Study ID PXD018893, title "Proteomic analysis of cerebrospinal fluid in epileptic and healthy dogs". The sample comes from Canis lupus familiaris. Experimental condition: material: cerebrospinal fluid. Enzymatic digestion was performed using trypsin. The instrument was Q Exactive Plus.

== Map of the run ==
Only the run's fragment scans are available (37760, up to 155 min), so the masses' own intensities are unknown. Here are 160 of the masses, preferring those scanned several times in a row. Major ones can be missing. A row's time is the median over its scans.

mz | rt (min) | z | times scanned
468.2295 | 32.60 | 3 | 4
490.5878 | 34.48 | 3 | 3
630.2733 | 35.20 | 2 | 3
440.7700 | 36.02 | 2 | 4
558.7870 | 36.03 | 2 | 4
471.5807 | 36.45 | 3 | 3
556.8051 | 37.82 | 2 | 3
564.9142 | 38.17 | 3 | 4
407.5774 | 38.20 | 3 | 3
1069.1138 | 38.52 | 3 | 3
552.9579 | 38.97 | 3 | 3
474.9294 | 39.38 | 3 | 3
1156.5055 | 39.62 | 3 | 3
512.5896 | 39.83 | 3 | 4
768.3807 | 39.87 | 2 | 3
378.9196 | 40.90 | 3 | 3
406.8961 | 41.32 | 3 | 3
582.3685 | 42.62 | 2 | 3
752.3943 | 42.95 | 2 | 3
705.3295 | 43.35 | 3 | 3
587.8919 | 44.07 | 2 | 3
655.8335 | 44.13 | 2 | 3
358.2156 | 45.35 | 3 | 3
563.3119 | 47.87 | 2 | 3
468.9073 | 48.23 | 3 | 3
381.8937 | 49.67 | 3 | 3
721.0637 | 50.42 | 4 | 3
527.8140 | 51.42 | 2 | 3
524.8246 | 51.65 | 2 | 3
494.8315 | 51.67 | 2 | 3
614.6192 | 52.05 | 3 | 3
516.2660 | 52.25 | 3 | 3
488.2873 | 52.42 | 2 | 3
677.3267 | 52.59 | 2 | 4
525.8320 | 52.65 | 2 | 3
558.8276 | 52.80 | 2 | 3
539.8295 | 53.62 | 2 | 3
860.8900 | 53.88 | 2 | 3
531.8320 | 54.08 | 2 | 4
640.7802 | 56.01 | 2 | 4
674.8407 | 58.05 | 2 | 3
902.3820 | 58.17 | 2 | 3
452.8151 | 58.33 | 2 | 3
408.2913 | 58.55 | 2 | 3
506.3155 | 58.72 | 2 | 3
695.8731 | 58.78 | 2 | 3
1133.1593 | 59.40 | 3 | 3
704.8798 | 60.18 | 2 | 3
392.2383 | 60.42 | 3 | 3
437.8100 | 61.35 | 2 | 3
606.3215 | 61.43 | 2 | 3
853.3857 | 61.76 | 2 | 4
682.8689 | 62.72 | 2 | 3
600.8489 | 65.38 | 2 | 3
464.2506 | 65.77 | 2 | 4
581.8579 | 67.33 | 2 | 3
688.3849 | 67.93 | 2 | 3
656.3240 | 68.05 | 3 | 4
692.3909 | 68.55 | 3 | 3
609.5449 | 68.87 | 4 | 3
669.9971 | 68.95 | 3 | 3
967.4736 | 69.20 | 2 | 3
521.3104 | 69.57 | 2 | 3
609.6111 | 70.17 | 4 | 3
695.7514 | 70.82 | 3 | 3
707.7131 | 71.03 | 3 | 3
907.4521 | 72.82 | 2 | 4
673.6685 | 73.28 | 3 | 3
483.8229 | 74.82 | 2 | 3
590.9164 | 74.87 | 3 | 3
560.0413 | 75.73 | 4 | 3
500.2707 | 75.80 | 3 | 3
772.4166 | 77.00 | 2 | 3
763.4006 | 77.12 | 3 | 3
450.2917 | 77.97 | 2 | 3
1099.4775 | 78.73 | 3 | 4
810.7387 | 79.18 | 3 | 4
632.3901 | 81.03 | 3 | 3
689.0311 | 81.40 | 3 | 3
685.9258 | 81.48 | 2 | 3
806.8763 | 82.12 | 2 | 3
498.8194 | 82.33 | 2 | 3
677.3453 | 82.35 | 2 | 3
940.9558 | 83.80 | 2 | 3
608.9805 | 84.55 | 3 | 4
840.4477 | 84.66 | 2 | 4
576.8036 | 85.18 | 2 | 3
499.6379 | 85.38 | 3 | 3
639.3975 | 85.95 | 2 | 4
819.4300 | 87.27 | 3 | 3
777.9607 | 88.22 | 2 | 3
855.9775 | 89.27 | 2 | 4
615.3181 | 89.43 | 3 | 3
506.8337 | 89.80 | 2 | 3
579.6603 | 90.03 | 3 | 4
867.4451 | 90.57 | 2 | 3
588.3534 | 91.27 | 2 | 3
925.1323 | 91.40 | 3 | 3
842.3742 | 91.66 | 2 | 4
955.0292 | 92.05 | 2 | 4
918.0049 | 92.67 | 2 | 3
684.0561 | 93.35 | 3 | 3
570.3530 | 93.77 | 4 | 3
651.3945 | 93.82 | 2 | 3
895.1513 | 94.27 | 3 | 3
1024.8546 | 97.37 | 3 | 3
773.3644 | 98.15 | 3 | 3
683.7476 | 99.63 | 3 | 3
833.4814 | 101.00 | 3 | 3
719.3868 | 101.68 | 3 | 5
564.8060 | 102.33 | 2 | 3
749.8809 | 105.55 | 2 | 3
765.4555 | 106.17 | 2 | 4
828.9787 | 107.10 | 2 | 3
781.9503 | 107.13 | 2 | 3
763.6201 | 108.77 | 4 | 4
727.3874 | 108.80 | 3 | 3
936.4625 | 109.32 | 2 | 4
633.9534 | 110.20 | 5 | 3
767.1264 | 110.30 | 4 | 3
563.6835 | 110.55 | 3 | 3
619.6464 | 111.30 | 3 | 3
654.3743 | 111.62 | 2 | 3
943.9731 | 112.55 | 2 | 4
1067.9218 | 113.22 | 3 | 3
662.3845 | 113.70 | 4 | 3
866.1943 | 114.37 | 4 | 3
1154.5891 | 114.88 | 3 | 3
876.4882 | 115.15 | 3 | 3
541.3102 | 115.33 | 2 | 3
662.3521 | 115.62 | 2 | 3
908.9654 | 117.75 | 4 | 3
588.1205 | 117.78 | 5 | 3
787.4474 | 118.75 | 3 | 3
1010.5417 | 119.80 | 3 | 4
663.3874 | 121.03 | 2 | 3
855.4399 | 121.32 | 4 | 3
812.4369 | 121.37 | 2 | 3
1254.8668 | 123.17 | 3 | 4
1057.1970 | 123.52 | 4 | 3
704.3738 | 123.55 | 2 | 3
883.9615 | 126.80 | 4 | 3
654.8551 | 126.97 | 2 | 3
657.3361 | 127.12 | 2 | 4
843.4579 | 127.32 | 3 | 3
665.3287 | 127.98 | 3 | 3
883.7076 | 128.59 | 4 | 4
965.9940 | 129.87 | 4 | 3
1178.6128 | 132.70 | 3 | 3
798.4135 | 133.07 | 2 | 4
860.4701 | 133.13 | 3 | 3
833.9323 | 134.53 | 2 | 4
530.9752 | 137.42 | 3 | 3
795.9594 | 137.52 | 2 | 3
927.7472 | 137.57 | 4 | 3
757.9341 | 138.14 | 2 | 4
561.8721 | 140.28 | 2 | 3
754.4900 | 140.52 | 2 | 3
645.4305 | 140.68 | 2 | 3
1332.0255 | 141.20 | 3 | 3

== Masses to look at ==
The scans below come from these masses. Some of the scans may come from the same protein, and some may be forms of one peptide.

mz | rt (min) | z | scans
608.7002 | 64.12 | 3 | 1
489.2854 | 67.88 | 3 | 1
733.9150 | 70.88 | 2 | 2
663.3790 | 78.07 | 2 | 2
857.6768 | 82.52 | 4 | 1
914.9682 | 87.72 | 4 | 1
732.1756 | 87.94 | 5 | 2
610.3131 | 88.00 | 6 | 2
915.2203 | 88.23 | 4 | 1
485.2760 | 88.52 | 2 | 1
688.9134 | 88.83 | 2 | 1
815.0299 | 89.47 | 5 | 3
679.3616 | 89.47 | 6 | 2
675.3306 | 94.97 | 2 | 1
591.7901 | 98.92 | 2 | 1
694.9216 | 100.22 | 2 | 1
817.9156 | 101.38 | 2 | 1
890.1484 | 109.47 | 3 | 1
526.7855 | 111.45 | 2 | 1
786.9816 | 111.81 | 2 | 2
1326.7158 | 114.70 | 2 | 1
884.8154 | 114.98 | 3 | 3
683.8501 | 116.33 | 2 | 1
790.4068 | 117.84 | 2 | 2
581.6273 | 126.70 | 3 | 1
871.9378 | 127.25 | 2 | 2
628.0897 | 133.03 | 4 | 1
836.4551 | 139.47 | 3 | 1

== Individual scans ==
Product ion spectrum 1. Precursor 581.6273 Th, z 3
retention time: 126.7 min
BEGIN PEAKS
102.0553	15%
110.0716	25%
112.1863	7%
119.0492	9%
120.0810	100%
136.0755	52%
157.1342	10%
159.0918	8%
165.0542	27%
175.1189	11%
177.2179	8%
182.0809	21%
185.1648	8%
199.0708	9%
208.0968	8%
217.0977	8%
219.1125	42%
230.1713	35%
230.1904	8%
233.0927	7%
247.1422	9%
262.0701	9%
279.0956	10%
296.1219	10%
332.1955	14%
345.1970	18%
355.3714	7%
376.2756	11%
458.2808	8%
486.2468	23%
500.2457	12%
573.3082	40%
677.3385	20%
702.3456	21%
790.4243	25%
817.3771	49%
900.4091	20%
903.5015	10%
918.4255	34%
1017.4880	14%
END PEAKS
Match: (+229.16)-DLDEDTVFALVNY
Conf.: confident
Close rivals: none
From: Serpin family A member 1 (SERPINA1, A0A8P0SPL0)
Fragment matches:
Imm-E: 102.0553
Imm-F: 120.0810
Imm-Y: 136.0755
y1: 182.0809
int(FA): 219.1125
tag ion: 230.1713
int(VF): 247.1422
y2-17: 279.0956
y2: 296.1219
int(FAL): 332.1955
b1: 345.1970
b2: 458.2808
b3: 573.3082
b4: 702.3456
b5: 817.3771
b6-18: 900.4091
b6: 918.4255
b7: 1017.4880

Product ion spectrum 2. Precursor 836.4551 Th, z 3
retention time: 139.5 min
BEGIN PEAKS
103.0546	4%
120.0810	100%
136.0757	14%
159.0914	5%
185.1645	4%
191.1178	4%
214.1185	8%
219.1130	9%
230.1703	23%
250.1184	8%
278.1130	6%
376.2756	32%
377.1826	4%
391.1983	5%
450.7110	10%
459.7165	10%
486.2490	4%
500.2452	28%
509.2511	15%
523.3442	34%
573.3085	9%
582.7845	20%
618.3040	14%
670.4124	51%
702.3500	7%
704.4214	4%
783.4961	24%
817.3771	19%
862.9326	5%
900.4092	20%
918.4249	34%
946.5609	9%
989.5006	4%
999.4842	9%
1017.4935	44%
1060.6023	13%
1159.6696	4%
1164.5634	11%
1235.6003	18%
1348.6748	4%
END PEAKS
Compared with scan 1, this peptide measures about 764.48 Da heavier. Shared peaks include scan 1's b3, b4, b5, b6 and b7. Shifted by that mass: that scan's y1 to 946.5609 (y5 here), y2 to 1060.6023 (y6 here).
Match: (+229.16)-DLDEDTVFALVNYIFFK(+229.16)
Conf.: confident
Close rivals: none
From: Serpin family A member 1 (SERPINA1, A0A8P0SPL0)
Fragment matches:
Imm-F: 120.0810
Imm-Y: 136.0757
int(FA-28): 191.1178
int(VN): 214.1185
int(FA): 219.1130
tag ion: 230.1703
int(NY-28): 250.1184
int(NY): 278.1130
y1: 376.2756
int(VNY): 377.1826
int(NYI): 391.1983
y2: 523.3442
b3: 573.3085
y3: 670.4124
b4: 702.3500
y4: 783.4961
b5: 817.3771
b6-18: 900.4092
b6: 918.4249
y5: 946.5609
a7: 989.5006
b7-18: 999.4842
b7: 1017.4935
y6: 1060.6023
y7: 1159.6696
b8: 1164.5634
b9: 1235.6003
b10: 1348.6748

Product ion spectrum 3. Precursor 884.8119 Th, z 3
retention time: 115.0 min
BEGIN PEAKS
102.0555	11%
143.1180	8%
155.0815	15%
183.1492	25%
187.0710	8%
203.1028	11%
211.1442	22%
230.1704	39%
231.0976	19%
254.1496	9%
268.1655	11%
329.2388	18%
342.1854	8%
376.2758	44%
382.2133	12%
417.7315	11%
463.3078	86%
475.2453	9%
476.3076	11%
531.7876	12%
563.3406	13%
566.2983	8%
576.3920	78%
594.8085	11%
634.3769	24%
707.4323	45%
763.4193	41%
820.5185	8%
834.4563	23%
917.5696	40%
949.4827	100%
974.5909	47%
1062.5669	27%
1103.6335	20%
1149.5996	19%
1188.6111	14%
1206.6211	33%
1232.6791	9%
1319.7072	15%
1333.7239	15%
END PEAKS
Match: (+229.16)-VFSAEADLSGITEEGPLMLSK(+229.16)
Conf.: confident
Close rivals: none
From: Serpin family A member 1 (SERPINA1, A0A8P0SPL0)
Fragment matches:
Imm-E: 102.0555
int(GP): 155.0815
int(PL-28): 183.1492
int(AD): 187.0710
int(TE-28): 203.1028
int(PL): 211.1442
tag ion: 230.1704
int(TE): 231.0976
int(GPL): 268.1655
b1: 329.2388
int(PLM): 342.1854
y1: 376.2758
y2: 463.3078
b2: 476.3076
b3: 563.3406
y3: 576.3920
b4: 634.3769
y4: 707.4323
b5: 763.4193
y5: 820.5185
b6: 834.4563
y6: 917.5696
b7: 949.4827
y7: 974.5909
b8: 1062.5669
y8: 1103.6335
b9: 1149.5996
b10-18: 1188.6111
b10: 1206.6211
y9: 1232.6791
b11: 1319.7072
y10: 1333.7239

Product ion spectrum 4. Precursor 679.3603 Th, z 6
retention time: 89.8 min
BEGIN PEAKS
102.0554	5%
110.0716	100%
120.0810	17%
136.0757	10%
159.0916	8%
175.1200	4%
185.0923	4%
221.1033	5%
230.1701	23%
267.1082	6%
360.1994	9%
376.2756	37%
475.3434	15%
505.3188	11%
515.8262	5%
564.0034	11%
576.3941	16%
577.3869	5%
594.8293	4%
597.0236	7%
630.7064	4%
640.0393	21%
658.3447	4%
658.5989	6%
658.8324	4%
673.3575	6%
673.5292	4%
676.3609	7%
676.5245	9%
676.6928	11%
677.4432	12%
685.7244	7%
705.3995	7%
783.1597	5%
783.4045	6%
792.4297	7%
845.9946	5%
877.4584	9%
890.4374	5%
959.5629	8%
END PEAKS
Match: (+229.16)-GK(+229.16)WEK(+229.16)PFEVEHTTEEDFHVDEHTTVK(+229.16)
Conf.: probable
Close rivals: none
From: Serpin family A member 1 (SERPINA1, A0A8P0SPL0)
Fragment matches:
Imm-E: 102.0554
Imm-H: 110.0716
Imm-F: 120.0810
Imm-W: 159.0916
tag ion: 230.1701
int(EH): 267.1082
y1: 376.2756
y2: 475.3434
b8(3+): 564.0034
y3: 576.3941
b9(3+): 597.0236
b10(3+): 640.0393
p-18(6+): 676.3609
p-17(6+): 676.5245
p-17(6+) isotope: 676.6928
y4: 677.4432
b11(3+): 685.7244
b16(3+): 877.4584
b4: 959.5629

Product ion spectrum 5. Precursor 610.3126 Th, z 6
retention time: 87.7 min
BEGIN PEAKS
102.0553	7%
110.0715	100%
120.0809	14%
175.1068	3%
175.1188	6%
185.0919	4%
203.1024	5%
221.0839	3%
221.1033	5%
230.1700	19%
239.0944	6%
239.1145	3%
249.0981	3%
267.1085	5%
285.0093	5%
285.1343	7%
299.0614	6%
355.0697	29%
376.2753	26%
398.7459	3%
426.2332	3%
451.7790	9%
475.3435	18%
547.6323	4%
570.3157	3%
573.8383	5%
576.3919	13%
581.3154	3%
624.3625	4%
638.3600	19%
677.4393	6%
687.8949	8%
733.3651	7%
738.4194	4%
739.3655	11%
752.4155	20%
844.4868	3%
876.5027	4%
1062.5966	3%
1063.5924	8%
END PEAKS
Against scan 4, this peptide measures about 414.29 Da lighter. The peaks in common include scan 4's y1, y2, y3 and y4. Moved by the same mass, divided by the ion's charge: that scan's b11(3+) to 547.6323 (b9(3+) here), b16(3+) to 739.3655 (b14(3+) here).
Match: (+229.16)-WEK(+229.16)PFEVEHTTEEDFHVDEHTTVK(+229.16)
Conf.: confident
Close rivals: none
From: Serpin family A member 1 (SERPINA1, A0A8P0SPL0)
Fragment matches:
Imm-E: 102.0553
Imm-H: 110.0715
Imm-F: 120.0809
int(TT-28): 175.1068
int(TT-18): 185.0919
int(TT): 203.1024
int(HT-18): 221.1033
tag ion: 230.1700
int(HT): 239.1145
int(EH-18): 249.0981
int(EH): 267.1085
int(FH): 285.1343
y1: 376.2753
y5-18(2+): 398.7459
b3(2+): 451.7790
y2: 475.3435
b9(3+): 547.6323
y8-18(2+): 570.3157
b5(2+): 573.8383
y3: 576.3919
b10(3+): 581.3154
b6(2+): 638.3600
y4: 677.4393
b7(2+): 687.8949
b14(3+): 739.3655
b8(2+): 752.4155

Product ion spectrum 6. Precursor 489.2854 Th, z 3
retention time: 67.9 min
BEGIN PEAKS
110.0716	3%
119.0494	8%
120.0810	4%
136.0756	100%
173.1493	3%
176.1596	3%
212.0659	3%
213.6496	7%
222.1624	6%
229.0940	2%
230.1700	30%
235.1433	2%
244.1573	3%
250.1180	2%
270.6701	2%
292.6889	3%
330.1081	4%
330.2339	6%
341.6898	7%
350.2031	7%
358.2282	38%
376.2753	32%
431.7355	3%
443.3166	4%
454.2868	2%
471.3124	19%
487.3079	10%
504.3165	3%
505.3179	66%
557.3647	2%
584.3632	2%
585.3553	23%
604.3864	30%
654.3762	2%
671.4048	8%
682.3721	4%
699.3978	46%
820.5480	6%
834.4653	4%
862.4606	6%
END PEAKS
Match: (+229.16)-QINNYVEK(+229.16)
Conf.: confident
Close rivals: none
From: Serpin family A member 1 (SERPINA1, A0A8P0SPL0)
Fragment matches:
Imm-Y: 136.0756
int(NN): 229.0940
tag ion: 230.1700
y2-18(2+): 244.1573
a1: 330.2339
b1: 358.2282
y1: 376.2753
a2: 443.3166
b2-17: 454.2868
b2: 471.3124
y2-18: 487.3079
y2: 505.3179
a3: 557.3647
b3: 585.3553
y3: 604.3864
a4: 671.4048
b4-17: 682.3721
b4: 699.3978
a5: 834.4653
b5: 862.4606

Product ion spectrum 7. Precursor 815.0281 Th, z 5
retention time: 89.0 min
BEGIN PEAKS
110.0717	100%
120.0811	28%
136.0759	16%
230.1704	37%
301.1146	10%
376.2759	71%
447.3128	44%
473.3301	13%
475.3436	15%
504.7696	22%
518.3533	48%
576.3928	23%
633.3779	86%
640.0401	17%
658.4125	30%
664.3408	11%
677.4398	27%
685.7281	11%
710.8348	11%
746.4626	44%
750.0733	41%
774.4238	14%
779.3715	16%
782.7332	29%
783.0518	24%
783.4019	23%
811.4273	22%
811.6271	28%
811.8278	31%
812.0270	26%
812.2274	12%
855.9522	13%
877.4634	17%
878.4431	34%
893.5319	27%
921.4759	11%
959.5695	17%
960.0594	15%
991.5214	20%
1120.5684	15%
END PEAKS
The same neutral mass as scan 4, in a different charge state. Recurring here: that scan's b4, b10(3+), b11(3+), b16(3+), y1, y2, y3 and y4.
Match: (+229.16)-GK(+229.16)WEK(+229.16)PFEVEHTTEEDFHVDEHTTVK(+229.16)
Conf.: probable
Close rivals: none
From: Serpin family A member 1 (SERPINA1, A0A8P0SPL0)
Fragment matches:
Imm-H: 110.0717
Imm-F: 120.0811
tag ion: 230.1704
y1: 376.2759
y2: 475.3436
y3: 576.3928
b10(3+): 640.0401
y4: 677.4398
b11(3+): 685.7281
p-18(5+): 811.4273
p-17(5+): 811.6271
p-17(5+) isotope: 811.8278
p-17(5+) 2nd isotope: 812.0270
p-17(5+) 3rd isotope: 812.2274
b16(3+): 877.4634
b4: 959.5695

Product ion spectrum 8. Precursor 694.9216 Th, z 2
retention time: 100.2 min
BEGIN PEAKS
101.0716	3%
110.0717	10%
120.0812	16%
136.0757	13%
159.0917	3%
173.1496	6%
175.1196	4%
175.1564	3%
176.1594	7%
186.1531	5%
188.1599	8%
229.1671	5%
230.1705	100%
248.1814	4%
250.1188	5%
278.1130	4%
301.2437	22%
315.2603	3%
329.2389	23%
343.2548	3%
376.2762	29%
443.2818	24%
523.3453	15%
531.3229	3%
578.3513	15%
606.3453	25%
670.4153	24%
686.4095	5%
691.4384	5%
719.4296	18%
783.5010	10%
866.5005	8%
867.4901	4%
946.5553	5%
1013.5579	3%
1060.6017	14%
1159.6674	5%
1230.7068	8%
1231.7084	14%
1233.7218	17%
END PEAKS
Relative to scan 2, the neutral mass is about 1118.51 Da lighter. Shared peaks include that scan's y1, y2, y3, y4, y5 and y6.
Match: (+229.16)-VNYIFFK(+229.16)
Conf.: confident
Close rivals: none
From: Serpin family A member 1 (SERPINA1, A0A8P0SPL0)
Fragment matches:
Imm-F: 120.0812
Imm-Y: 136.0757
tag ion: 230.1705
int(NY-28): 250.1188
int(NY): 278.1130
a1: 301.2437
b1: 329.2389
y1: 376.2762
b2: 443.2818
y2: 523.3453
a3: 578.3513
b3: 606.3453
y3: 670.4153
p-17(2+): 686.4095
a4: 691.4384
b4: 719.4296
y4: 783.5010
b5: 866.5005
y5: 946.5553
b6: 1013.5579
y6: 1060.6017

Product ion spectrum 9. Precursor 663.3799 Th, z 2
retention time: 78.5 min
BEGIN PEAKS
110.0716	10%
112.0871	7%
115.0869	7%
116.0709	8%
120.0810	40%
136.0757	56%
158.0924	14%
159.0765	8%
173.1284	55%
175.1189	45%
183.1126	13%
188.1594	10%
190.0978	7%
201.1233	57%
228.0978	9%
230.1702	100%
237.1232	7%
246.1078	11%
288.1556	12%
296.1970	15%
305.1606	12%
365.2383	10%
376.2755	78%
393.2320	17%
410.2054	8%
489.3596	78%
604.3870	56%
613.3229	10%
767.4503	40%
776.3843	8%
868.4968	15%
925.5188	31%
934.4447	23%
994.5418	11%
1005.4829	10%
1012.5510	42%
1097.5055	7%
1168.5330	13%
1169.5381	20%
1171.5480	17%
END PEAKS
Match: LSISGTYDLK(+229.16)
Conf.: confident
Close rivals: none
From: Serpin family A member 1 (SERPINA1, A0A8P0SPL0)
Fragment matches:
Imm-Y: 136.0757
int(GT): 159.0765
a2: 173.1284
b2-18: 183.1126
b2: 201.1233
int(SGT-18): 228.0978
tag ion: 230.1702
int(SGT): 246.1078
int(SIS): 288.1556
b3-18: 296.1970
y1: 376.2755
y2: 489.3596
y3: 604.3870
y4: 767.4503
y5: 868.4968
y6: 925.5188
y7-18: 994.5418
y7: 1012.5510

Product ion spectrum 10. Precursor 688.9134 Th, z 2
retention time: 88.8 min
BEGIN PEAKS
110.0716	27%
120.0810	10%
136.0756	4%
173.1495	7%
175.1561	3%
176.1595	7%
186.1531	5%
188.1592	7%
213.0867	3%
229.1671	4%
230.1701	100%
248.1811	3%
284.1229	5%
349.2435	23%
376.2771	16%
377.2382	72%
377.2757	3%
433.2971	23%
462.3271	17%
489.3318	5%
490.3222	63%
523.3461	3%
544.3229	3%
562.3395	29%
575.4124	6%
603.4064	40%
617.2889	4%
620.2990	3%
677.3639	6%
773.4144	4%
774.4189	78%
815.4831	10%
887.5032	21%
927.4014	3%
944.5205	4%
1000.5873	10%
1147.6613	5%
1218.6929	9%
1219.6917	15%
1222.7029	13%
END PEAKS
Match: (+229.16)-FILPDEGK(+229.16)
Conf.: confident
Close rivals: none
From: Serpin family A member 1 (SERPINA1, A0A8P0SPL0)
Fragment matches:
Imm-F: 120.0810
int(PD): 213.0867
tag ion: 230.1701
a1: 349.2435
y1: 376.2771
b1: 377.2382
y2: 433.2971
a2: 462.3271
b2: 490.3222
y3: 562.3395
a3: 575.4124
b3: 603.4064
y4: 677.3639
y5: 774.4189
b5: 815.4831
y6: 887.5032
b6: 944.5205
y7: 1000.5873

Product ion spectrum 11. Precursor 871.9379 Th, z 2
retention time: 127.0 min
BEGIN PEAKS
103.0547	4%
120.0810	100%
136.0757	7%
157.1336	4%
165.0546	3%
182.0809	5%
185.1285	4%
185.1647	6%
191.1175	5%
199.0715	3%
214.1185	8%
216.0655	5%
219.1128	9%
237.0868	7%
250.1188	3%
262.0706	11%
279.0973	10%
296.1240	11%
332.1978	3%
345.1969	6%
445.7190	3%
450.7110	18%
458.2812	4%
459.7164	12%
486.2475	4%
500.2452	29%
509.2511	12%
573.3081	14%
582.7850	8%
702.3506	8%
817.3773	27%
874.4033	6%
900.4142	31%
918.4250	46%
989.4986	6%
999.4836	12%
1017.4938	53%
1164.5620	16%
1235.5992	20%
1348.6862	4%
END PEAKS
The same neutral mass as scan 1, in a different charge state and at about the same time. Recurring here: scan 1's b2, b3, b4, b5, b6, b7, y1 and y2.
Match: (+229.16)-DLDEDTVFALVNY
Conf.: confident
Close rivals: none
From: Serpin family A member 1 (SERPINA1, A0A8P0SPL0)
Fragment matches:
Imm-F: 120.0810
Imm-Y: 136.0757
int(AL-28): 157.1336
y1: 182.0809
int(AL): 185.1285
int(FA-28): 191.1175
int(VN): 214.1185
int(FA): 219.1128
y2-17: 279.0973
y2: 296.1240
int(FAL): 332.1978
b1: 345.1969
b2: 458.2812
b3: 573.3081
b4: 702.3506
b5: 817.3773
b6-18: 900.4142
b6: 918.4250
a7: 989.4986
b7-18: 999.4836
b7: 1017.4938
b8: 1164.5620
b9: 1235.5992
b10: 1348.6862

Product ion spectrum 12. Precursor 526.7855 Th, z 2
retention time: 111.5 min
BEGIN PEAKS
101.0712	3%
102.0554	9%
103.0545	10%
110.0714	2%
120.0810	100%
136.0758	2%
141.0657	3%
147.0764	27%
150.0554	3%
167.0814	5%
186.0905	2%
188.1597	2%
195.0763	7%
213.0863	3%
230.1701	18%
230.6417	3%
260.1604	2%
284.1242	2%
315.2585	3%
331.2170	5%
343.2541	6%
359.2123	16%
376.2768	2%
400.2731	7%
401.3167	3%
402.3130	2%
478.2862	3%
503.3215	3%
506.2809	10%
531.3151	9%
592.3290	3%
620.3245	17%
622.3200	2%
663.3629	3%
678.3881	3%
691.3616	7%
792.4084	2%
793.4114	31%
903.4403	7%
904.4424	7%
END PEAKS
Match: (+229.16)-LGMFDIQ
Conf.: confident
Close rivals: none
From: Serpin family A member 1 (SERPINA1, A0A8P0SPL0)
Fragment matches:
Imm-Q: 101.0712
Imm-F: 120.0810
y1: 147.0764
tag ion: 230.1701
y2: 260.1604
a1: 315.2585
b1: 343.2541
b2: 400.2731
a3: 503.3215
b3: 531.3151
b4: 678.3881
b5: 793.4114

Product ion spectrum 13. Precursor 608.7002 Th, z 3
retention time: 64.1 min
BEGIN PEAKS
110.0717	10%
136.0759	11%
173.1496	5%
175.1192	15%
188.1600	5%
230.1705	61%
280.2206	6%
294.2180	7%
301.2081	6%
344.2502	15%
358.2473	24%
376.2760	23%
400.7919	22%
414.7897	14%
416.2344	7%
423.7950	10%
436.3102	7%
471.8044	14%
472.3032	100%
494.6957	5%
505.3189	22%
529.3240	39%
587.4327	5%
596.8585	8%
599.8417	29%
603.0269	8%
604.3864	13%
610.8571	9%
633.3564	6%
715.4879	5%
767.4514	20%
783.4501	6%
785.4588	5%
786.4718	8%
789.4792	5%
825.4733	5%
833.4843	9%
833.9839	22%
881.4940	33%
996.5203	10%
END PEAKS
Against scan 6, this peptide measures about 358.24 Da heavier. The peaks in common include that scan's y1, y2 and y3.
Match: (+229.16)-K(+229.16)QIN(+0.98)NYVEK(+229.16)
Conf.: probable
Close rivals: none
From: Serpin family A member 1 (SERPINA1, A0A8P0SPL0)
Fragment matches:
Imm-Y: 136.0759
tag ion: 230.1705
b1(2+): 294.2180
b2(2+): 358.2473
y1: 376.2760
b3(2+): 414.7897
b4(2+): 472.3032
y2: 505.3189
b5(2+): 529.3240
b1: 587.4327
p-17(3+): 603.0269
y3: 604.3864
b6(2+): 610.8571
b2: 715.4879
y4: 767.4514
y5: 881.4940
y6: 996.5203

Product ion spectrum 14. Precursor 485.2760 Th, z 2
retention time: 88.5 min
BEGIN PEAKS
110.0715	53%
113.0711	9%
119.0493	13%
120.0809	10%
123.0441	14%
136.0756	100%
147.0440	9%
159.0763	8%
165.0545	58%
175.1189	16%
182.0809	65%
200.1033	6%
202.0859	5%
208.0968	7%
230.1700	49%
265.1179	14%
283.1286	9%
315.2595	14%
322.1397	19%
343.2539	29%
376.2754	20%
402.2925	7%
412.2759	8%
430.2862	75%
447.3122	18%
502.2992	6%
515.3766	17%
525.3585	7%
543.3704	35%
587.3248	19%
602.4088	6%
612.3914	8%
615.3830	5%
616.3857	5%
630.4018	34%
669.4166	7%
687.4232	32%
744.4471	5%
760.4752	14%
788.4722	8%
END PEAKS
Match: (+229.16)-LSISGTY
Conf.: confident
Close rivals: none
From: Serpin family A member 1 (SERPINA1, A0A8P0SPL0)
Fragment matches:
Imm-Y: 136.0756
int(GT): 159.0763
y1: 182.0809
tag ion: 230.1700
y2-18: 265.1179
y2: 283.1286
a1: 315.2595
y3-18: 322.1397
b1: 343.2539
a2: 402.2925
b2-18: 412.2759
b2: 430.2862
a3: 515.3766
b3-18: 525.3585
b3: 543.3704
a4: 602.4088
b4-18: 612.3914
b4: 630.4018
b5-18: 669.4166
b5: 687.4232
a6: 760.4752
b6: 788.4722

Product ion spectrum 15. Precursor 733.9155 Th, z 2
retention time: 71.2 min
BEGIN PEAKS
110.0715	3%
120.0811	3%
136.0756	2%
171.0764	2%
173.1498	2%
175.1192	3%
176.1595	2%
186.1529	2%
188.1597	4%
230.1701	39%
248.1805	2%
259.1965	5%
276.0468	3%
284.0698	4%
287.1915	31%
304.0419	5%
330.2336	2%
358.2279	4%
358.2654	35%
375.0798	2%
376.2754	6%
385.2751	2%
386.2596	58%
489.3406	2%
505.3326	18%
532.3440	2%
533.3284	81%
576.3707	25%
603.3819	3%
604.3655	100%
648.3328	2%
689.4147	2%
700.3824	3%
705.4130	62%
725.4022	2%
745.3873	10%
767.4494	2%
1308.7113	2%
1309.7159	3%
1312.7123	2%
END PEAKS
Match: none found

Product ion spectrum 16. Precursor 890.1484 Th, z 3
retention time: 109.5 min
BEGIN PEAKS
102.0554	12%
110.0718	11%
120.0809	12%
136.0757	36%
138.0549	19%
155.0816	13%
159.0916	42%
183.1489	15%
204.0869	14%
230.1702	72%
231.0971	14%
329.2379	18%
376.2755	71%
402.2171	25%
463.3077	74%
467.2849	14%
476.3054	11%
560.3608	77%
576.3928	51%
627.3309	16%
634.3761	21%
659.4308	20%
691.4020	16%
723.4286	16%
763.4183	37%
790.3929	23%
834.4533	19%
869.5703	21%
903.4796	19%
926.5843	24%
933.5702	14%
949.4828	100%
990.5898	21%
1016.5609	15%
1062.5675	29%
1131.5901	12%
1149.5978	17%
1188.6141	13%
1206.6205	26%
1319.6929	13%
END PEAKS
Against scan 3, this peptide measures about 16.01 Da heavier. Recurring here: scan 3's b7, b8, b9, b10, b11, y1, y2 and y3. Shifted by that mass: scan 3's y4 to 723.4286, y6 to 933.5702, y7 to 990.5898.
Match: (+229.16)-VFSAEADLSGITEEGPLM(+15.99)LSK(+229.16)
Conf.: probable
Close rivals: none
From: Serpin family A member 1 (SERPINA1, A0A8P0SPL0)
Fragment matches:
Imm-E: 102.0554
Imm-F: 120.0809
int(GP): 155.0816
tag ion: 230.1702
int(TE): 231.0971
b1: 329.2379
y1: 376.2755
y2: 463.3077
y6(2+): 467.2849
b2: 476.3054
y3: 576.3928
b4: 634.3761
y4-64: 659.4308
y4: 723.4286
b5: 763.4183
b6: 834.4533
y6-64: 869.5703
y7-64: 926.5843
y6: 933.5702
b7: 949.4828
y7: 990.5898
b8: 1062.5675
b9-18: 1131.5901
b9: 1149.5978
b10-18: 1188.6141
b10: 1206.6205
b11: 1319.6929

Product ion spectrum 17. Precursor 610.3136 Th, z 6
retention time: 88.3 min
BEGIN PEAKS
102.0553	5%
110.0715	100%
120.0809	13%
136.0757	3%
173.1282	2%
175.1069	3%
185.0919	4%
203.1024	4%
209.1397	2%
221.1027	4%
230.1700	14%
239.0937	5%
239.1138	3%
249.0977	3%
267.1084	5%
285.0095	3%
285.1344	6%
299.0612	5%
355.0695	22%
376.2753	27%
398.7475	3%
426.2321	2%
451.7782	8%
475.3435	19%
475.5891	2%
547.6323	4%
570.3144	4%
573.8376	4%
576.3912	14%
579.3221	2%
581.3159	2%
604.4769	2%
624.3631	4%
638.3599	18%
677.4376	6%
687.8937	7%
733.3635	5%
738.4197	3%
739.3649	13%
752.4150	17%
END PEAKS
The same precursor as scan 5. Shared peaks include scan 5's b8(2+), b9(3+), b10(3+), b14(3+), y1, y2, y3 and y4.
Match: (+229.16)-WEK(+229.16)PFEVEHTTEEDFHVDEHTTVK(+229.16)
Conf.: confident
Close rivals: none
From: Serpin family A member 1 (SERPINA1, A0A8P0SPL0)
Fragment matches:
Imm-E: 102.0553
Imm-H: 110.0715
Imm-F: 120.0809
int(TT-28): 175.1069
int(TT-18): 185.0919
int(TT): 203.1024
int(HT-18): 221.1027
tag ion: 230.1700
int(HT): 239.1138
int(EH-18): 249.0977
int(EH): 267.1084
int(FH): 285.1344
y1: 376.2753
y5-18(2+): 398.7475
b3(2+): 451.7782
y2: 475.3435
b9(3+): 547.6323
y8-18(2+): 570.3144
b5(2+): 573.8376
y3: 576.3912
y8(2+): 579.3221
b10(3+): 581.3159
b6(2+): 638.3599
y4: 677.4376
b7(2+): 687.8937
b14(3+): 739.3649
b8(2+): 752.4150

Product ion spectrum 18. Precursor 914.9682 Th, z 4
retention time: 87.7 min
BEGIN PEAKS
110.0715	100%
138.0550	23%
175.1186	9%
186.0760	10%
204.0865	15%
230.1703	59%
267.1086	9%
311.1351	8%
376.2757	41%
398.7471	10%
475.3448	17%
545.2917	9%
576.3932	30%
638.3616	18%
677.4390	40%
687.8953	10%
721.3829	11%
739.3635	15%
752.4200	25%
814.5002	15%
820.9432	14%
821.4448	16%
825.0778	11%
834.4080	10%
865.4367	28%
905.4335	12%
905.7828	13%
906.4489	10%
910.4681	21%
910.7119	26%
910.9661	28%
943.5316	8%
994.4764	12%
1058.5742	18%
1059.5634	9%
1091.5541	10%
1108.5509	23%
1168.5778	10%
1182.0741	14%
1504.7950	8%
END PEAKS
Same neutral mass as scan 17, at another charge. Recurring here: that scan's b6(2+), b7(2+), b8(2+), b14(3+), y1, y2, y3 and y4.
Match: (+229.16)-WEK(+229.16)PFEVEHTTEEDFHVDEHTTVK(+229.16)
Conf.: confident
Close rivals: none
From: Serpin family A member 1 (SERPINA1, A0A8P0SPL0)
Fragment matches:
Imm-H: 110.0715
tag ion: 230.1703
int(EH): 267.1086
y1: 376.2757
y5-18(2+): 398.7471
y2: 475.3448
b2: 545.2917
y3: 576.3932
b6(2+): 638.3616
y4: 677.4390
b7(2+): 687.8953
y10(2+): 721.3829
b14(3+): 739.3635
b8(2+): 752.4200
y5: 814.5002
b9(2+): 820.9432
b9(2+) isotope: 821.4448
y12-18(2+): 834.4080
b18(3+): 905.4335
p-18(4+): 910.4681
p-17(4+): 910.7119
p-17(4+) isotope: 910.9661
y6: 943.5316
y7: 1058.5742
b14(2+): 1108.5509
b15(2+): 1182.0741

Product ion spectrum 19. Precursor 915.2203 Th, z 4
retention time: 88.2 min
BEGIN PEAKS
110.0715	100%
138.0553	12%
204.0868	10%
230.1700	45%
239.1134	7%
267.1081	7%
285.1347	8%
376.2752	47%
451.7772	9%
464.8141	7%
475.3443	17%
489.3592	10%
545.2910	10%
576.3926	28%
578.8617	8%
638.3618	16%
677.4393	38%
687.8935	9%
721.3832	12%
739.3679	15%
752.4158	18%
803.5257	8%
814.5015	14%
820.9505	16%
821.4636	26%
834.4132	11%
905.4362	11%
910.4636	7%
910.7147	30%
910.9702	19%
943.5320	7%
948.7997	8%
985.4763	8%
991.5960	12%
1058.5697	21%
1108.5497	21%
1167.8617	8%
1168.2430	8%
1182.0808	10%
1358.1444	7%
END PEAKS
Match: (+229.16)-WEK(+229.16)PFEVEHTTEEDFHVDEHTTVK(+229.16) selected as M+1
Conf.: confident
Close rivals: none
From: Serpin family A member 1 (SERPINA1, A0A8P0SPL0)
Fragment matches:
Imm-H: 110.0715
tag ion: 230.1700
int(HT): 239.1134
int(EH): 267.1081
int(FH): 285.1347
y1: 376.2752
b3(2+): 451.7772
y2: 475.3443
b2: 545.2910
y3: 576.3926
b6(2+): 638.3618
y4: 677.4393
b7(2+): 687.8935
y10(2+): 721.3832
b14(3+): 739.3679
b8(2+): 752.4158
y5: 814.5015
b9(2+): 820.9505
y12-18(2+): 834.4132
b18(3+): 905.4362
p-18(4+): 910.4636
p-17(4+): 910.7147
p-17(4+) isotope: 910.9702
y6: 943.5320
y7: 1058.5697
b14(2+): 1108.5497
b15(2+): 1182.0808

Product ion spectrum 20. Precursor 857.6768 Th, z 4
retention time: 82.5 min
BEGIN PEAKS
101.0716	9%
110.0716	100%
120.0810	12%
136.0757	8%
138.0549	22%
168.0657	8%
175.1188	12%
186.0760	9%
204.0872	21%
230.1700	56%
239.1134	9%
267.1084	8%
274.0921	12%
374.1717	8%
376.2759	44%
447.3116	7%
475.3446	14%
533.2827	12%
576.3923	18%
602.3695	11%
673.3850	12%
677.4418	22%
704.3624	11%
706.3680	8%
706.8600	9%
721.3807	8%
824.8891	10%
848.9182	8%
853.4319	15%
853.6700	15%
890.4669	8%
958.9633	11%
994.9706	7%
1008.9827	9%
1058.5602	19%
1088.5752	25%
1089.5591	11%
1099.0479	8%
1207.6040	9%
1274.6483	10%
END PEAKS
Compared with scan 5, this peptide measures about 229.15 Da lighter. The peaks in common include scan 5's y1, y2, y3 and y4.
Match: WEK(+229.16)PFEVEHTTEEDFHVDEHTTVK(+229.16)
Conf.: probable
Close rivals: none
From: Serpin family A member 1 (SERPINA1, A0A8P0SPL0)
Fragment matches:
Imm-H: 110.0716
Imm-F: 120.0810
tag ion: 230.1700
int(HT): 239.1134
int(EH): 267.1084
int(PFE): 374.1717
y1: 376.2759
y2: 475.3446
y3: 576.3923
b3: 673.3850
y4: 677.4418
b9(2+): 706.3680
y10(2+): 721.3807
p-17(4+): 853.4319
y15(2+): 1008.9827
y7: 1058.5602
b8: 1274.6483

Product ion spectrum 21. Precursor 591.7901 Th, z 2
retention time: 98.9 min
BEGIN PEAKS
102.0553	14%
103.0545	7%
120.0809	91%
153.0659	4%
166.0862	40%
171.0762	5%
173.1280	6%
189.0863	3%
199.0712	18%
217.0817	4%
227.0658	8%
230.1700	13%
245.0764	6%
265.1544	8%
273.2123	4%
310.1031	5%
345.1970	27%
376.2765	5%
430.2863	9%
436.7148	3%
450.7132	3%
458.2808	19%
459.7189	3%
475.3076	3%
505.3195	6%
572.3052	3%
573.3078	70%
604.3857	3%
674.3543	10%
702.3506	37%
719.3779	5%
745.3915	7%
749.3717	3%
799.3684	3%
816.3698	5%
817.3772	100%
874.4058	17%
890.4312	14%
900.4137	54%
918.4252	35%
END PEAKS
Compared with scan 1, the neutral mass is about 560.29 Da lighter. Recurring here: scan 1's b1, b2, b3, b4, b5 and b6.
Match: (+229.16)-DLDEDTVF
Conf.: confident
Close rivals: none
From: Serpin family A member 1 (SERPINA1, A0A8P0SPL0)
Fragment matches:
Imm-E: 102.0553
Imm-F: 120.0809
y1: 166.0862
int(DT-28): 189.0863
int(DT-18): 199.0712
int(DT): 217.0817
int(DE-18): 227.0658
tag ion: 230.1700
int(DE): 245.0764
y2: 265.1544
b1: 345.1970
a2: 430.2863
b2: 458.2808
b3: 573.3078
a4: 674.3543
b4: 702.3506
b5-18: 799.3684
b5: 817.3772
a6: 890.4312
b6-18: 900.4137
b6: 918.4252

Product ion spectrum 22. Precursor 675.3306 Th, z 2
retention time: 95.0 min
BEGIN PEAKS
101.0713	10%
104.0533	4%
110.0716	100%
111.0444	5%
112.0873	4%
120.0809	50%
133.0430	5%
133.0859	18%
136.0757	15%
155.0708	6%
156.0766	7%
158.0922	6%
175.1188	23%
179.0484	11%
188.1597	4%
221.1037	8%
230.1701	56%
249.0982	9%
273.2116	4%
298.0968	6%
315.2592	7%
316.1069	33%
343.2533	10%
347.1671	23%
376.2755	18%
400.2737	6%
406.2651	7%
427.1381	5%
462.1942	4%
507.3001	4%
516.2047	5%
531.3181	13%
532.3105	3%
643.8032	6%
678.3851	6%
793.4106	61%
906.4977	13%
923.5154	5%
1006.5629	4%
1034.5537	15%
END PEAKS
Compared with scan 12, this peptide measures about 297.09 Da heavier. The peaks in common include that scan's b1, b2, b3, b4 and b5.
Match: (+229.16)-LGMFDIQHC(+57.02)
Conf.: confident
Close rivals: none
From: Serpin family A member 1 (SERPINA1, A0A8P0SPL0)
Fragment matches:
Imm-Q: 101.0713
Imm-M: 104.0533
Imm-H: 110.0716
Imm-F: 120.0809
Imm-C(cam): 133.0430
y1: 179.0484
tag ion: 230.1701
y2-18: 298.0968
a1: 315.2592
y2: 316.1069
b1: 343.2533
b2: 400.2737
y3-17: 427.1381
b3: 531.3181
b4: 678.3851
b5: 793.4106
b6: 906.4977
a7: 1006.5629
b7: 1034.5537

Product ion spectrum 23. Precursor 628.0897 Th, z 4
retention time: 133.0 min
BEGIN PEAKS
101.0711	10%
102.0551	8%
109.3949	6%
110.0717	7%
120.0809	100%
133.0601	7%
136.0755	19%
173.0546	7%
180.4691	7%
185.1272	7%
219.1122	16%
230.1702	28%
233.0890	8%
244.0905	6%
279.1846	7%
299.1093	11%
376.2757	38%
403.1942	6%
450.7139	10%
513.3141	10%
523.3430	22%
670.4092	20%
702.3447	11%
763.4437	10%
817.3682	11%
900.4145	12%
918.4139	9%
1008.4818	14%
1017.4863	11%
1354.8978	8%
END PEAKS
Match: (+229.16)-DLDEDTVFALVN(+0.98)YIFFK(+229.16) selected as M+1
Conf.: probable
Close rivals: none
From: Serpin family A member 1 (SERPINA1, A0A8P0SPL0)
Fragment matches:
Imm-E: 102.0551
Imm-F: 120.0809
Imm-Y: 136.0755
int(AL): 185.1272
int(FA): 219.1122
tag ion: 230.1702
y1: 376.2757
y2: 523.3430
y3: 670.4092
b4: 702.3447
b5: 817.3682
b6-18: 900.4145
b6: 918.4139
b7: 1017.4863

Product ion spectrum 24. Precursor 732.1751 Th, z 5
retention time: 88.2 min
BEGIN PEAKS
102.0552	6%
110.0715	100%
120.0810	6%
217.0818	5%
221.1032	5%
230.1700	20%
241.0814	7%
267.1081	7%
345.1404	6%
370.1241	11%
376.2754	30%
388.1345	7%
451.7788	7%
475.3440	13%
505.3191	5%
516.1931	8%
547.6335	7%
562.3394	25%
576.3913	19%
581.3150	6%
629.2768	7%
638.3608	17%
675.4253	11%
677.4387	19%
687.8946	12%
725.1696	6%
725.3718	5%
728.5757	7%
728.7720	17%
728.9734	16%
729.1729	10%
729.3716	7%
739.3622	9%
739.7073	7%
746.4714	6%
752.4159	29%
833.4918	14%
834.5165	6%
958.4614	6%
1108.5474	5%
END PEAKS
Same neutral mass as scan 17, at another charge and at about the same time. The peaks in common include scan 17's b8(2+), b9(3+), b10(3+), b14(3+), y1, y2, y3 and y4.
Match: (+229.16)-WEK(+229.16)PFEVEHTTEEDFHVDEHTTVK(+229.16)
Conf.: probable
Close rivals: none
From: Serpin family A member 1 (SERPINA1, A0A8P0SPL0)
Fragment matches:
Imm-E: 102.0552
Imm-H: 110.0715
Imm-F: 120.0810
tag ion: 230.1700
int(EH): 267.1081
y1: 376.2754
b3(2+): 451.7788
y2: 475.3440
b9(3+): 547.6335
y3: 576.3913
b10(3+): 581.3150
b6(2+): 638.3608
y4: 677.4387
b7(2+): 687.8946
p-18(5+): 728.5757
p-17(5+): 728.7720
p-17(5+) isotope: 728.9734
p-17(5+) 2nd isotope: 729.1729
p-17(5+) 3rd isotope: 729.3716
b14(3+): 739.3622
b8(2+): 752.4159
y14(2+): 958.4614
b14(2+): 1108.5474

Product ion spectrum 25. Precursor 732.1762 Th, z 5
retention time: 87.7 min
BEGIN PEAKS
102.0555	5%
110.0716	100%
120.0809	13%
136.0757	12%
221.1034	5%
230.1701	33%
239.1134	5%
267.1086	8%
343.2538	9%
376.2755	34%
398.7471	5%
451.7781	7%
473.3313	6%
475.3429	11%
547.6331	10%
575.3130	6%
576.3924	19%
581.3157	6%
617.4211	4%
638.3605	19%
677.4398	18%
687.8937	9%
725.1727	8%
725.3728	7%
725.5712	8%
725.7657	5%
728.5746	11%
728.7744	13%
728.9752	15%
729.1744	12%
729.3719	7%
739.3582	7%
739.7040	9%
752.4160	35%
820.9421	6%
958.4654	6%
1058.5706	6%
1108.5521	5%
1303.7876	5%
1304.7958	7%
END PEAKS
Same neutral mass as scan 18, at another charge and at about the same time. Recurring here: that scan's b8(2+), b9(2+), b14(2+), y1, y2, y3, y4 and y7.
Match: (+229.16)-WEK(+229.16)PFEVEHTTEEDFHVDEHTTVK(+229.16)
Conf.: confident
Close rivals: none
From: Serpin family A member 1 (SERPINA1, A0A8P0SPL0)
Fragment matches:
Imm-E: 102.0555
Imm-H: 110.0716
Imm-F: 120.0809
int(HT-18): 221.1034
tag ion: 230.1701
int(HT): 239.1134
int(EH): 267.1086
y1: 376.2755
y5-18(2+): 398.7471
b3(2+): 451.7781
y2: 475.3429
b9(3+): 547.6331
y3: 576.3924
b10(3+): 581.3157
b6(2+): 638.3605
y4: 677.4398
b7(2+): 687.8937
p-18(5+): 728.5746
p-17(5+): 728.7744
p-17(5+) isotope: 728.9752
p-17(5+) 2nd isotope: 729.1744
p-17(5+) 3rd isotope: 729.3719
b8(2+): 752.4160
b9(2+): 820.9421
y14(2+): 958.4654
y7: 1058.5706
b14(2+): 1108.5521

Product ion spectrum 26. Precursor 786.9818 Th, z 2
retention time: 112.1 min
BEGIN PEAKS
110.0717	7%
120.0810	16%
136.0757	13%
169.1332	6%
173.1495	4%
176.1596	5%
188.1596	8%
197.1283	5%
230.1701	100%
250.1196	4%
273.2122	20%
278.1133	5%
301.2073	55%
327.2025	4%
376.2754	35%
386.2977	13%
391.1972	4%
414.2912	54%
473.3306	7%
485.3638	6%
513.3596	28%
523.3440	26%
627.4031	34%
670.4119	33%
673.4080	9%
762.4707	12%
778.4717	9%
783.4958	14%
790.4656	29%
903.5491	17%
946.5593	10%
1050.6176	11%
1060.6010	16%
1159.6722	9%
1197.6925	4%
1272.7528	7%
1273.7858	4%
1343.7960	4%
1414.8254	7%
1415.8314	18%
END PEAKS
Against scan 8, the neutral mass is about 184.12 Da heavier. The peaks in common include scan 8's y1, y2, y3, y4, y5 and y6. Shifted by that mass: that scan's b1 to 513.3596 (b3 here), b2 to 627.4031 (b4 here), b3 to 790.4656 (b5 here), b4 to 903.5491 (b6 here), b5 to 1050.6176 (b7 here).
Match: (+229.16)-ALVNYIFFK(+229.16)
Conf.: confident
Close rivals: none
From: Serpin family A member 1 (SERPINA1, A0A8P0SPL0)
Fragment matches:
Imm-F: 120.0810
Imm-Y: 136.0757
tag ion: 230.1701
int(NY-28): 250.1196
a1: 273.2122
int(NY): 278.1133
b1: 301.2073
int(LVN): 327.2025
y1: 376.2754
a2: 386.2977
int(NYI): 391.1972
b2: 414.2912
a3: 485.3638
b3: 513.3596
y2: 523.3440
b4: 627.4031
y3: 670.4119
a5: 762.4707
p-17(2+): 778.4717
y4: 783.4958
b5: 790.4656
b6: 903.5491
y5: 946.5593
b7: 1050.6176
y6: 1060.6010
y7: 1159.6722
b8: 1197.6925
y8: 1272.7528

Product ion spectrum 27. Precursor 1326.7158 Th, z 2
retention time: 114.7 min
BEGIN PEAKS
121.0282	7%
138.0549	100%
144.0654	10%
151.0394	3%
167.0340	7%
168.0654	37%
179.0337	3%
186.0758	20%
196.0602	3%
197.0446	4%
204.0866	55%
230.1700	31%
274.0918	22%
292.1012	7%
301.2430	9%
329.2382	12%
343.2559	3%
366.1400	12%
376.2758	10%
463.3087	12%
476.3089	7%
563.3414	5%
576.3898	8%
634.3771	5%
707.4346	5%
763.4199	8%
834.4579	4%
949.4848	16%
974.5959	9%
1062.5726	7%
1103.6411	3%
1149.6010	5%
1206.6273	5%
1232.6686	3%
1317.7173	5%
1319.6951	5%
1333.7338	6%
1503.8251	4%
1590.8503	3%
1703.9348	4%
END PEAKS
The same neutral mass as scan 3, at another charge and at about the same time. The peaks in common include scan 3's y1, y2, y3, y4, y7, y8, y9 and y10.
Match: (+229.16)-VFSAEADLSGITEEGPLMLSK(+229.16)
Conf.: confident
Close rivals: none
From: Serpin family A member 1 (SERPINA1, A0A8P0SPL0)
Fragment matches:
tag ion: 230.1700
a1: 301.2430
b1: 329.2382
y1: 376.2758
y2: 463.3087
b2: 476.3089
b3: 563.3414
y3: 576.3898
b4: 634.3771
y4: 707.4346
b5: 763.4199
b6: 834.4579
b7: 949.4848
y7: 974.5959
b8: 1062.5726
y8: 1103.6411
b9: 1149.6010
b10: 1206.6273
y9: 1232.6686
p-18(2+): 1317.7173
b11: 1319.6951
y10: 1333.7338
y12: 1503.8251
y13: 1590.8503
y14: 1703.9348

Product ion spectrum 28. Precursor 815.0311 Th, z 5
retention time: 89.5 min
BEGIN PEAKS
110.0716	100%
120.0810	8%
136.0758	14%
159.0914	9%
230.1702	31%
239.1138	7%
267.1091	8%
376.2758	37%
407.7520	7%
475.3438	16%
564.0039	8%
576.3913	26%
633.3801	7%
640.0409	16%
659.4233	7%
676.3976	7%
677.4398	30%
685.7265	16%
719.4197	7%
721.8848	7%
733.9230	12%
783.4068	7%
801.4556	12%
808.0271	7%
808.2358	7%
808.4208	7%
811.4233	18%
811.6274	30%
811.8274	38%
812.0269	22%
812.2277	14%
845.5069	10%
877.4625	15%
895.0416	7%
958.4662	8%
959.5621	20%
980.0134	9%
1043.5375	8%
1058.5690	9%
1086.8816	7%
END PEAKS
Same neutral mass as scan 4, at another charge and at about the same time. The peaks in common include scan 4's b8(3+), b10(3+), b11(3+), b16(3+), y1, y2, y3 and y4.
Match: (+229.16)-GK(+229.16)WEK(+229.16)PFEVEHTTEEDFHVDEHTTVK(+229.16)
Conf.: confident
Close rivals: none
From: Serpin family A member 1 (SERPINA1, A0A8P0SPL0)
Fragment matches:
Imm-H: 110.0716
Imm-F: 120.0810
Imm-W: 159.0914
tag ion: 230.1702
int(HT): 239.1138
int(EH): 267.1091
y1: 376.2758
y5(2+): 407.7520
y2: 475.3438
b8(3+): 564.0039
y3: 576.3913
b10(3+): 640.0409
y4-18: 659.4233
y4: 677.4398
b11(3+): 685.7265
p-18(5+): 811.4233
p-17(5+): 811.6274
p-17(5+) isotope: 811.8274
p-17(5+) 2nd isotope: 812.0269
p-17(5+) 3rd isotope: 812.2277
b8(2+): 845.5069
b16(3+): 877.4625
b9(2+): 895.0416
y14(2+): 958.4662
b20(3+): 1043.5375
y7: 1058.5690

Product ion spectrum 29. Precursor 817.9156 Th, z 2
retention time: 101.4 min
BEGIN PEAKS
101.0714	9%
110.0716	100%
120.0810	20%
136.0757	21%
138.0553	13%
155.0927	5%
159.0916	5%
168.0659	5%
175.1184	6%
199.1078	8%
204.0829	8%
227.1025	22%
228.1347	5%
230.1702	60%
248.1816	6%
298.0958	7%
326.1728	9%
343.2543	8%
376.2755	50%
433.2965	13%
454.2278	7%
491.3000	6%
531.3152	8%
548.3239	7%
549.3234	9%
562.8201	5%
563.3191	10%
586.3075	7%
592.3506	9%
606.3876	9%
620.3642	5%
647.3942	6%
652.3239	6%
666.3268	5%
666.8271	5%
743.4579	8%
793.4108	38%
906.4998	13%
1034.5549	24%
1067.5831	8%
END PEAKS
Relative to scan 22, the neutral mass is about 285.17 Da heavier. The peaks in common include that scan's b1, b3, b5, b6 and b7.
Match: (+229.16)-LGMFDIQHC(+57.02)ATL
Conf.: confident
Close rivals: none
From: Serpin family A member 1 (SERPINA1, A0A8P0SPL0)
Fragment matches:
Imm-Q: 101.0714
Imm-H: 110.0716
Imm-F: 120.0810
tag ion: 230.1702
b1: 343.2543
b3: 531.3152
b8(2+): 586.3075
b9(2+): 666.3268
b9(2+) isotope: 666.8271
b5: 793.4108
b6: 906.4998
b7: 1034.5549

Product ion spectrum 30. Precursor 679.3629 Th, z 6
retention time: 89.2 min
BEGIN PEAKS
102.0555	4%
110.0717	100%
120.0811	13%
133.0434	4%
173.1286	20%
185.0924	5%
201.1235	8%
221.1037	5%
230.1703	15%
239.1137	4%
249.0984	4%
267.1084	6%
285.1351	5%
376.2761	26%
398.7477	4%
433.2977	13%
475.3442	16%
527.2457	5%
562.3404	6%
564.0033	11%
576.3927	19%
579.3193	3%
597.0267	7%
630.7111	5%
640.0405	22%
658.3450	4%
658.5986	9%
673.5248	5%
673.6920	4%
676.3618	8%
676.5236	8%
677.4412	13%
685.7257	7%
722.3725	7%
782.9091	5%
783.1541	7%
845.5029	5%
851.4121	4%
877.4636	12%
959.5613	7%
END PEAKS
Same neutral mass as scan 28, at another charge and at about the same time. Shared peaks include that scan's b8(3+), b10(3+), b11(3+), b16(3+), y1, y2, y3 and y4.
Match: (+229.16)-GK(+229.16)WEK(+229.16)PFEVEHTTEEDFHVDEHTTVK(+229.16)
Conf.: probable
Close rivals: none
From: Serpin family A member 1 (SERPINA1, A0A8P0SPL0)
Fragment matches:
Imm-E: 102.0555
Imm-H: 110.0717
Imm-F: 120.0811
int(TV-28): 173.1286
int(TV): 201.1235
int(HT-18): 221.1037
tag ion: 230.1703
int(HT): 239.1137
int(EH-18): 249.0984
int(EH): 267.1084
int(FH): 285.1351
y1: 376.2761
y5-18(2+): 398.7477
y2: 475.3442
b8(3+): 564.0033
y3: 576.3927
y8(2+): 579.3193
b9(3+): 597.0267
b10(3+): 640.0405
p-18(6+): 676.3618
p-17(6+): 676.5236
y4: 677.4412
b11(3+): 685.7257
b8(2+): 845.5029
b16(3+): 877.4636

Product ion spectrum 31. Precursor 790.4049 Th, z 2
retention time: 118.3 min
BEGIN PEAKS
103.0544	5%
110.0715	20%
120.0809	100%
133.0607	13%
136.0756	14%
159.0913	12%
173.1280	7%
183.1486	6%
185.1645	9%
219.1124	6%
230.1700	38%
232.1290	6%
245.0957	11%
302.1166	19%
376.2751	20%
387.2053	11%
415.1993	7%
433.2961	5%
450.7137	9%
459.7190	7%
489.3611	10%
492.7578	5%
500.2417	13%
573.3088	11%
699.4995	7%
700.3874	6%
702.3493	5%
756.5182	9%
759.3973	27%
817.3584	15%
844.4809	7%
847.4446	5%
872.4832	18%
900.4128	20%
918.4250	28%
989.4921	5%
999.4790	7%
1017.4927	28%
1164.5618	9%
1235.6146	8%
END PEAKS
Compared with scan 1, this peptide measures about 163.06 Da lighter. The peaks in common include that scan's b3, b4, b6 and b7. Moved by the same mass: scan 1's y2 to 133.0607 (y1 here).
Match: (+229.16)-DLDEDTVFALVN
Conf.: confident
Close rivals: none
From: Serpin family A member 1 (SERPINA1, A0A8P0SPL0)
Fragment matches:
Imm-F: 120.0809
y1: 133.0607
int(FA): 219.1124
tag ion: 230.1700
y2: 232.1290
b3: 573.3088
b4: 702.3493
b6-18: 900.4128
b6: 918.4250
y9-18: 989.4921
b7-18: 999.4790
b7: 1017.4927
b8: 1164.5618

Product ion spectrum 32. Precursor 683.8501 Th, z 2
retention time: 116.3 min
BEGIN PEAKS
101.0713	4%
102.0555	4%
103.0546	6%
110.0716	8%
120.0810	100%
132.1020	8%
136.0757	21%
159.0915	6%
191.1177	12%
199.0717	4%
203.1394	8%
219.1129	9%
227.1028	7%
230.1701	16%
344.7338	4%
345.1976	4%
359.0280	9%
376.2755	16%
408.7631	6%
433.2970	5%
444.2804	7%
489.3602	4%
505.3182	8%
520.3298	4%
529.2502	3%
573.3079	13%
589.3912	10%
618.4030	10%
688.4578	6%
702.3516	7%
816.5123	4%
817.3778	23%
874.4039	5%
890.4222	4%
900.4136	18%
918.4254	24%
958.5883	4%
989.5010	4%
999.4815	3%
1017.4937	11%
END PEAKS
Relative to scan 21, this peptide measures about 184.12 Da heavier. Shared peaks include scan 21's b1, b3, b4, b5 and b6.
Match: (+229.16)-DLDEDTVFAL
Conf.: confident
Close rivals: none
From: Serpin family A member 1 (SERPINA1, A0A8P0SPL0)
Fragment matches:
Imm-E: 102.0555
Imm-F: 120.0810
y1: 132.1020
int(FA-28): 191.1177
y2: 203.1394
int(FA): 219.1129
tag ion: 230.1701
b1: 345.1976
b3: 573.3079
b4: 702.3516
b5: 817.3778
b6-18: 900.4136
b6: 918.4254
a7: 989.5010
b7-18: 999.4815
b7: 1017.4937

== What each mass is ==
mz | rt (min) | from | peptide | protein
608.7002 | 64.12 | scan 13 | (+229.16)-K(+229.16)QIN(+0.98)NYVEK(+229.16) | SERPINA1
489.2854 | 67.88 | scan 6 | (+229.16)-QINNYVEK(+229.16) | SERPINA1
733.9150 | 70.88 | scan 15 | unassigned | -
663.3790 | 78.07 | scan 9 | LSISGTYDLK(+229.16) | SERPINA1
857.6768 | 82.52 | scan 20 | WEK(+229.16)PFEVEHTTEEDFHVDEHTTVK(+229.16) | SERPINA1
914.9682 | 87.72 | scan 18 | (+229.16)-WEK(+229.16)PFEVEHTTEEDFHVDEHTTVK(+229.16) | SERPINA1
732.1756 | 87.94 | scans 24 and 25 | (+229.16)-WEK(+229.16)PFEVEHTTEEDFHVDEHTTVK(+229.16) | SERPINA1
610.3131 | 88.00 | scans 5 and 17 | (+229.16)-WEK(+229.16)PFEVEHTTEEDFHVDEHTTVK(+229.16) | SERPINA1
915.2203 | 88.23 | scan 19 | (+229.16)-WEK(+229.16)PFEVEHTTEEDFHVDEHTTVK(+229.16) selected as M+1 | SERPINA1
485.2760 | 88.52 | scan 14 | (+229.16)-LSISGTY | SERPINA1
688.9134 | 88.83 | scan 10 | (+229.16)-FILPDEGK(+229.16) | SERPINA1
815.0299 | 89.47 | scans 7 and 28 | (+229.16)-GK(+229.16)WEK(+229.16)PFEVEHTTEEDFHVDEHTTVK(+229.16) | SERPINA1
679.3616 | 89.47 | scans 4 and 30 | (+229.16)-GK(+229.16)WEK(+229.16)PFEVEHTTEEDFHVDEHTTVK(+229.16) | SERPINA1
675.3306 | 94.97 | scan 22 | (+229.16)-LGMFDIQHC(+57.02) | SERPINA1
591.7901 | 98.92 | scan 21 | (+229.16)-DLDEDTVF | SERPINA1
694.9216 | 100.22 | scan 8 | (+229.16)-VNYIFFK(+229.16) | SERPINA1
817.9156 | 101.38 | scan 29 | (+229.16)-LGMFDIQHC(+57.02)ATL | SERPINA1
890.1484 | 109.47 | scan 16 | (+229.16)-VFSAEADLSGITEEGPLM(+15.99)LSK(+229.16) | SERPINA1
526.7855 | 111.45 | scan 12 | (+229.16)-LGMFDIQ | SERPINA1
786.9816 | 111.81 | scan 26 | (+229.16)-ALVNYIFFK(+229.16) | SERPINA1
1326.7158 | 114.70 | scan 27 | (+229.16)-VFSAEADLSGITEEGPLMLSK(+229.16) | SERPINA1
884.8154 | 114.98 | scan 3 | (+229.16)-VFSAEADLSGITEEGPLMLSK(+229.16) | SERPINA1
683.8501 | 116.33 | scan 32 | (+229.16)-DLDEDTVFAL | SERPINA1
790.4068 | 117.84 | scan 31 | (+229.16)-DLDEDTVFALVN | SERPINA1
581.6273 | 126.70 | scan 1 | (+229.16)-DLDEDTVFALVNY | SERPINA1
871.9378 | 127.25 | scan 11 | (+229.16)-DLDEDTVFALVNY | SERPINA1
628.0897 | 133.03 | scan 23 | (+229.16)-DLDEDTVFALVN(+0.98)YIFFK(+229.16) selected as M+1 | SERPINA1
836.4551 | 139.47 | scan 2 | (+229.16)-DLDEDTVFALVNYIFFK(+229.16) | SERPINA1

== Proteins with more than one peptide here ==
- Scans 1, 2, 3, 4, 5, 6, 7, 8, 9, 10, 11, 12, 13, 14, 16, 17, 18, 19, 20, 21, 22, 23, 24, 25, 26, 27, 28, 29, 30, 31 and 32: 18 peptides of Serpin family A member 1 (SERPINA1, A0A8P0SPL0). These scans cover residues 180-188, 200-242, 249-260, 277-284, 316-325 and 336-356 of its 419 residues.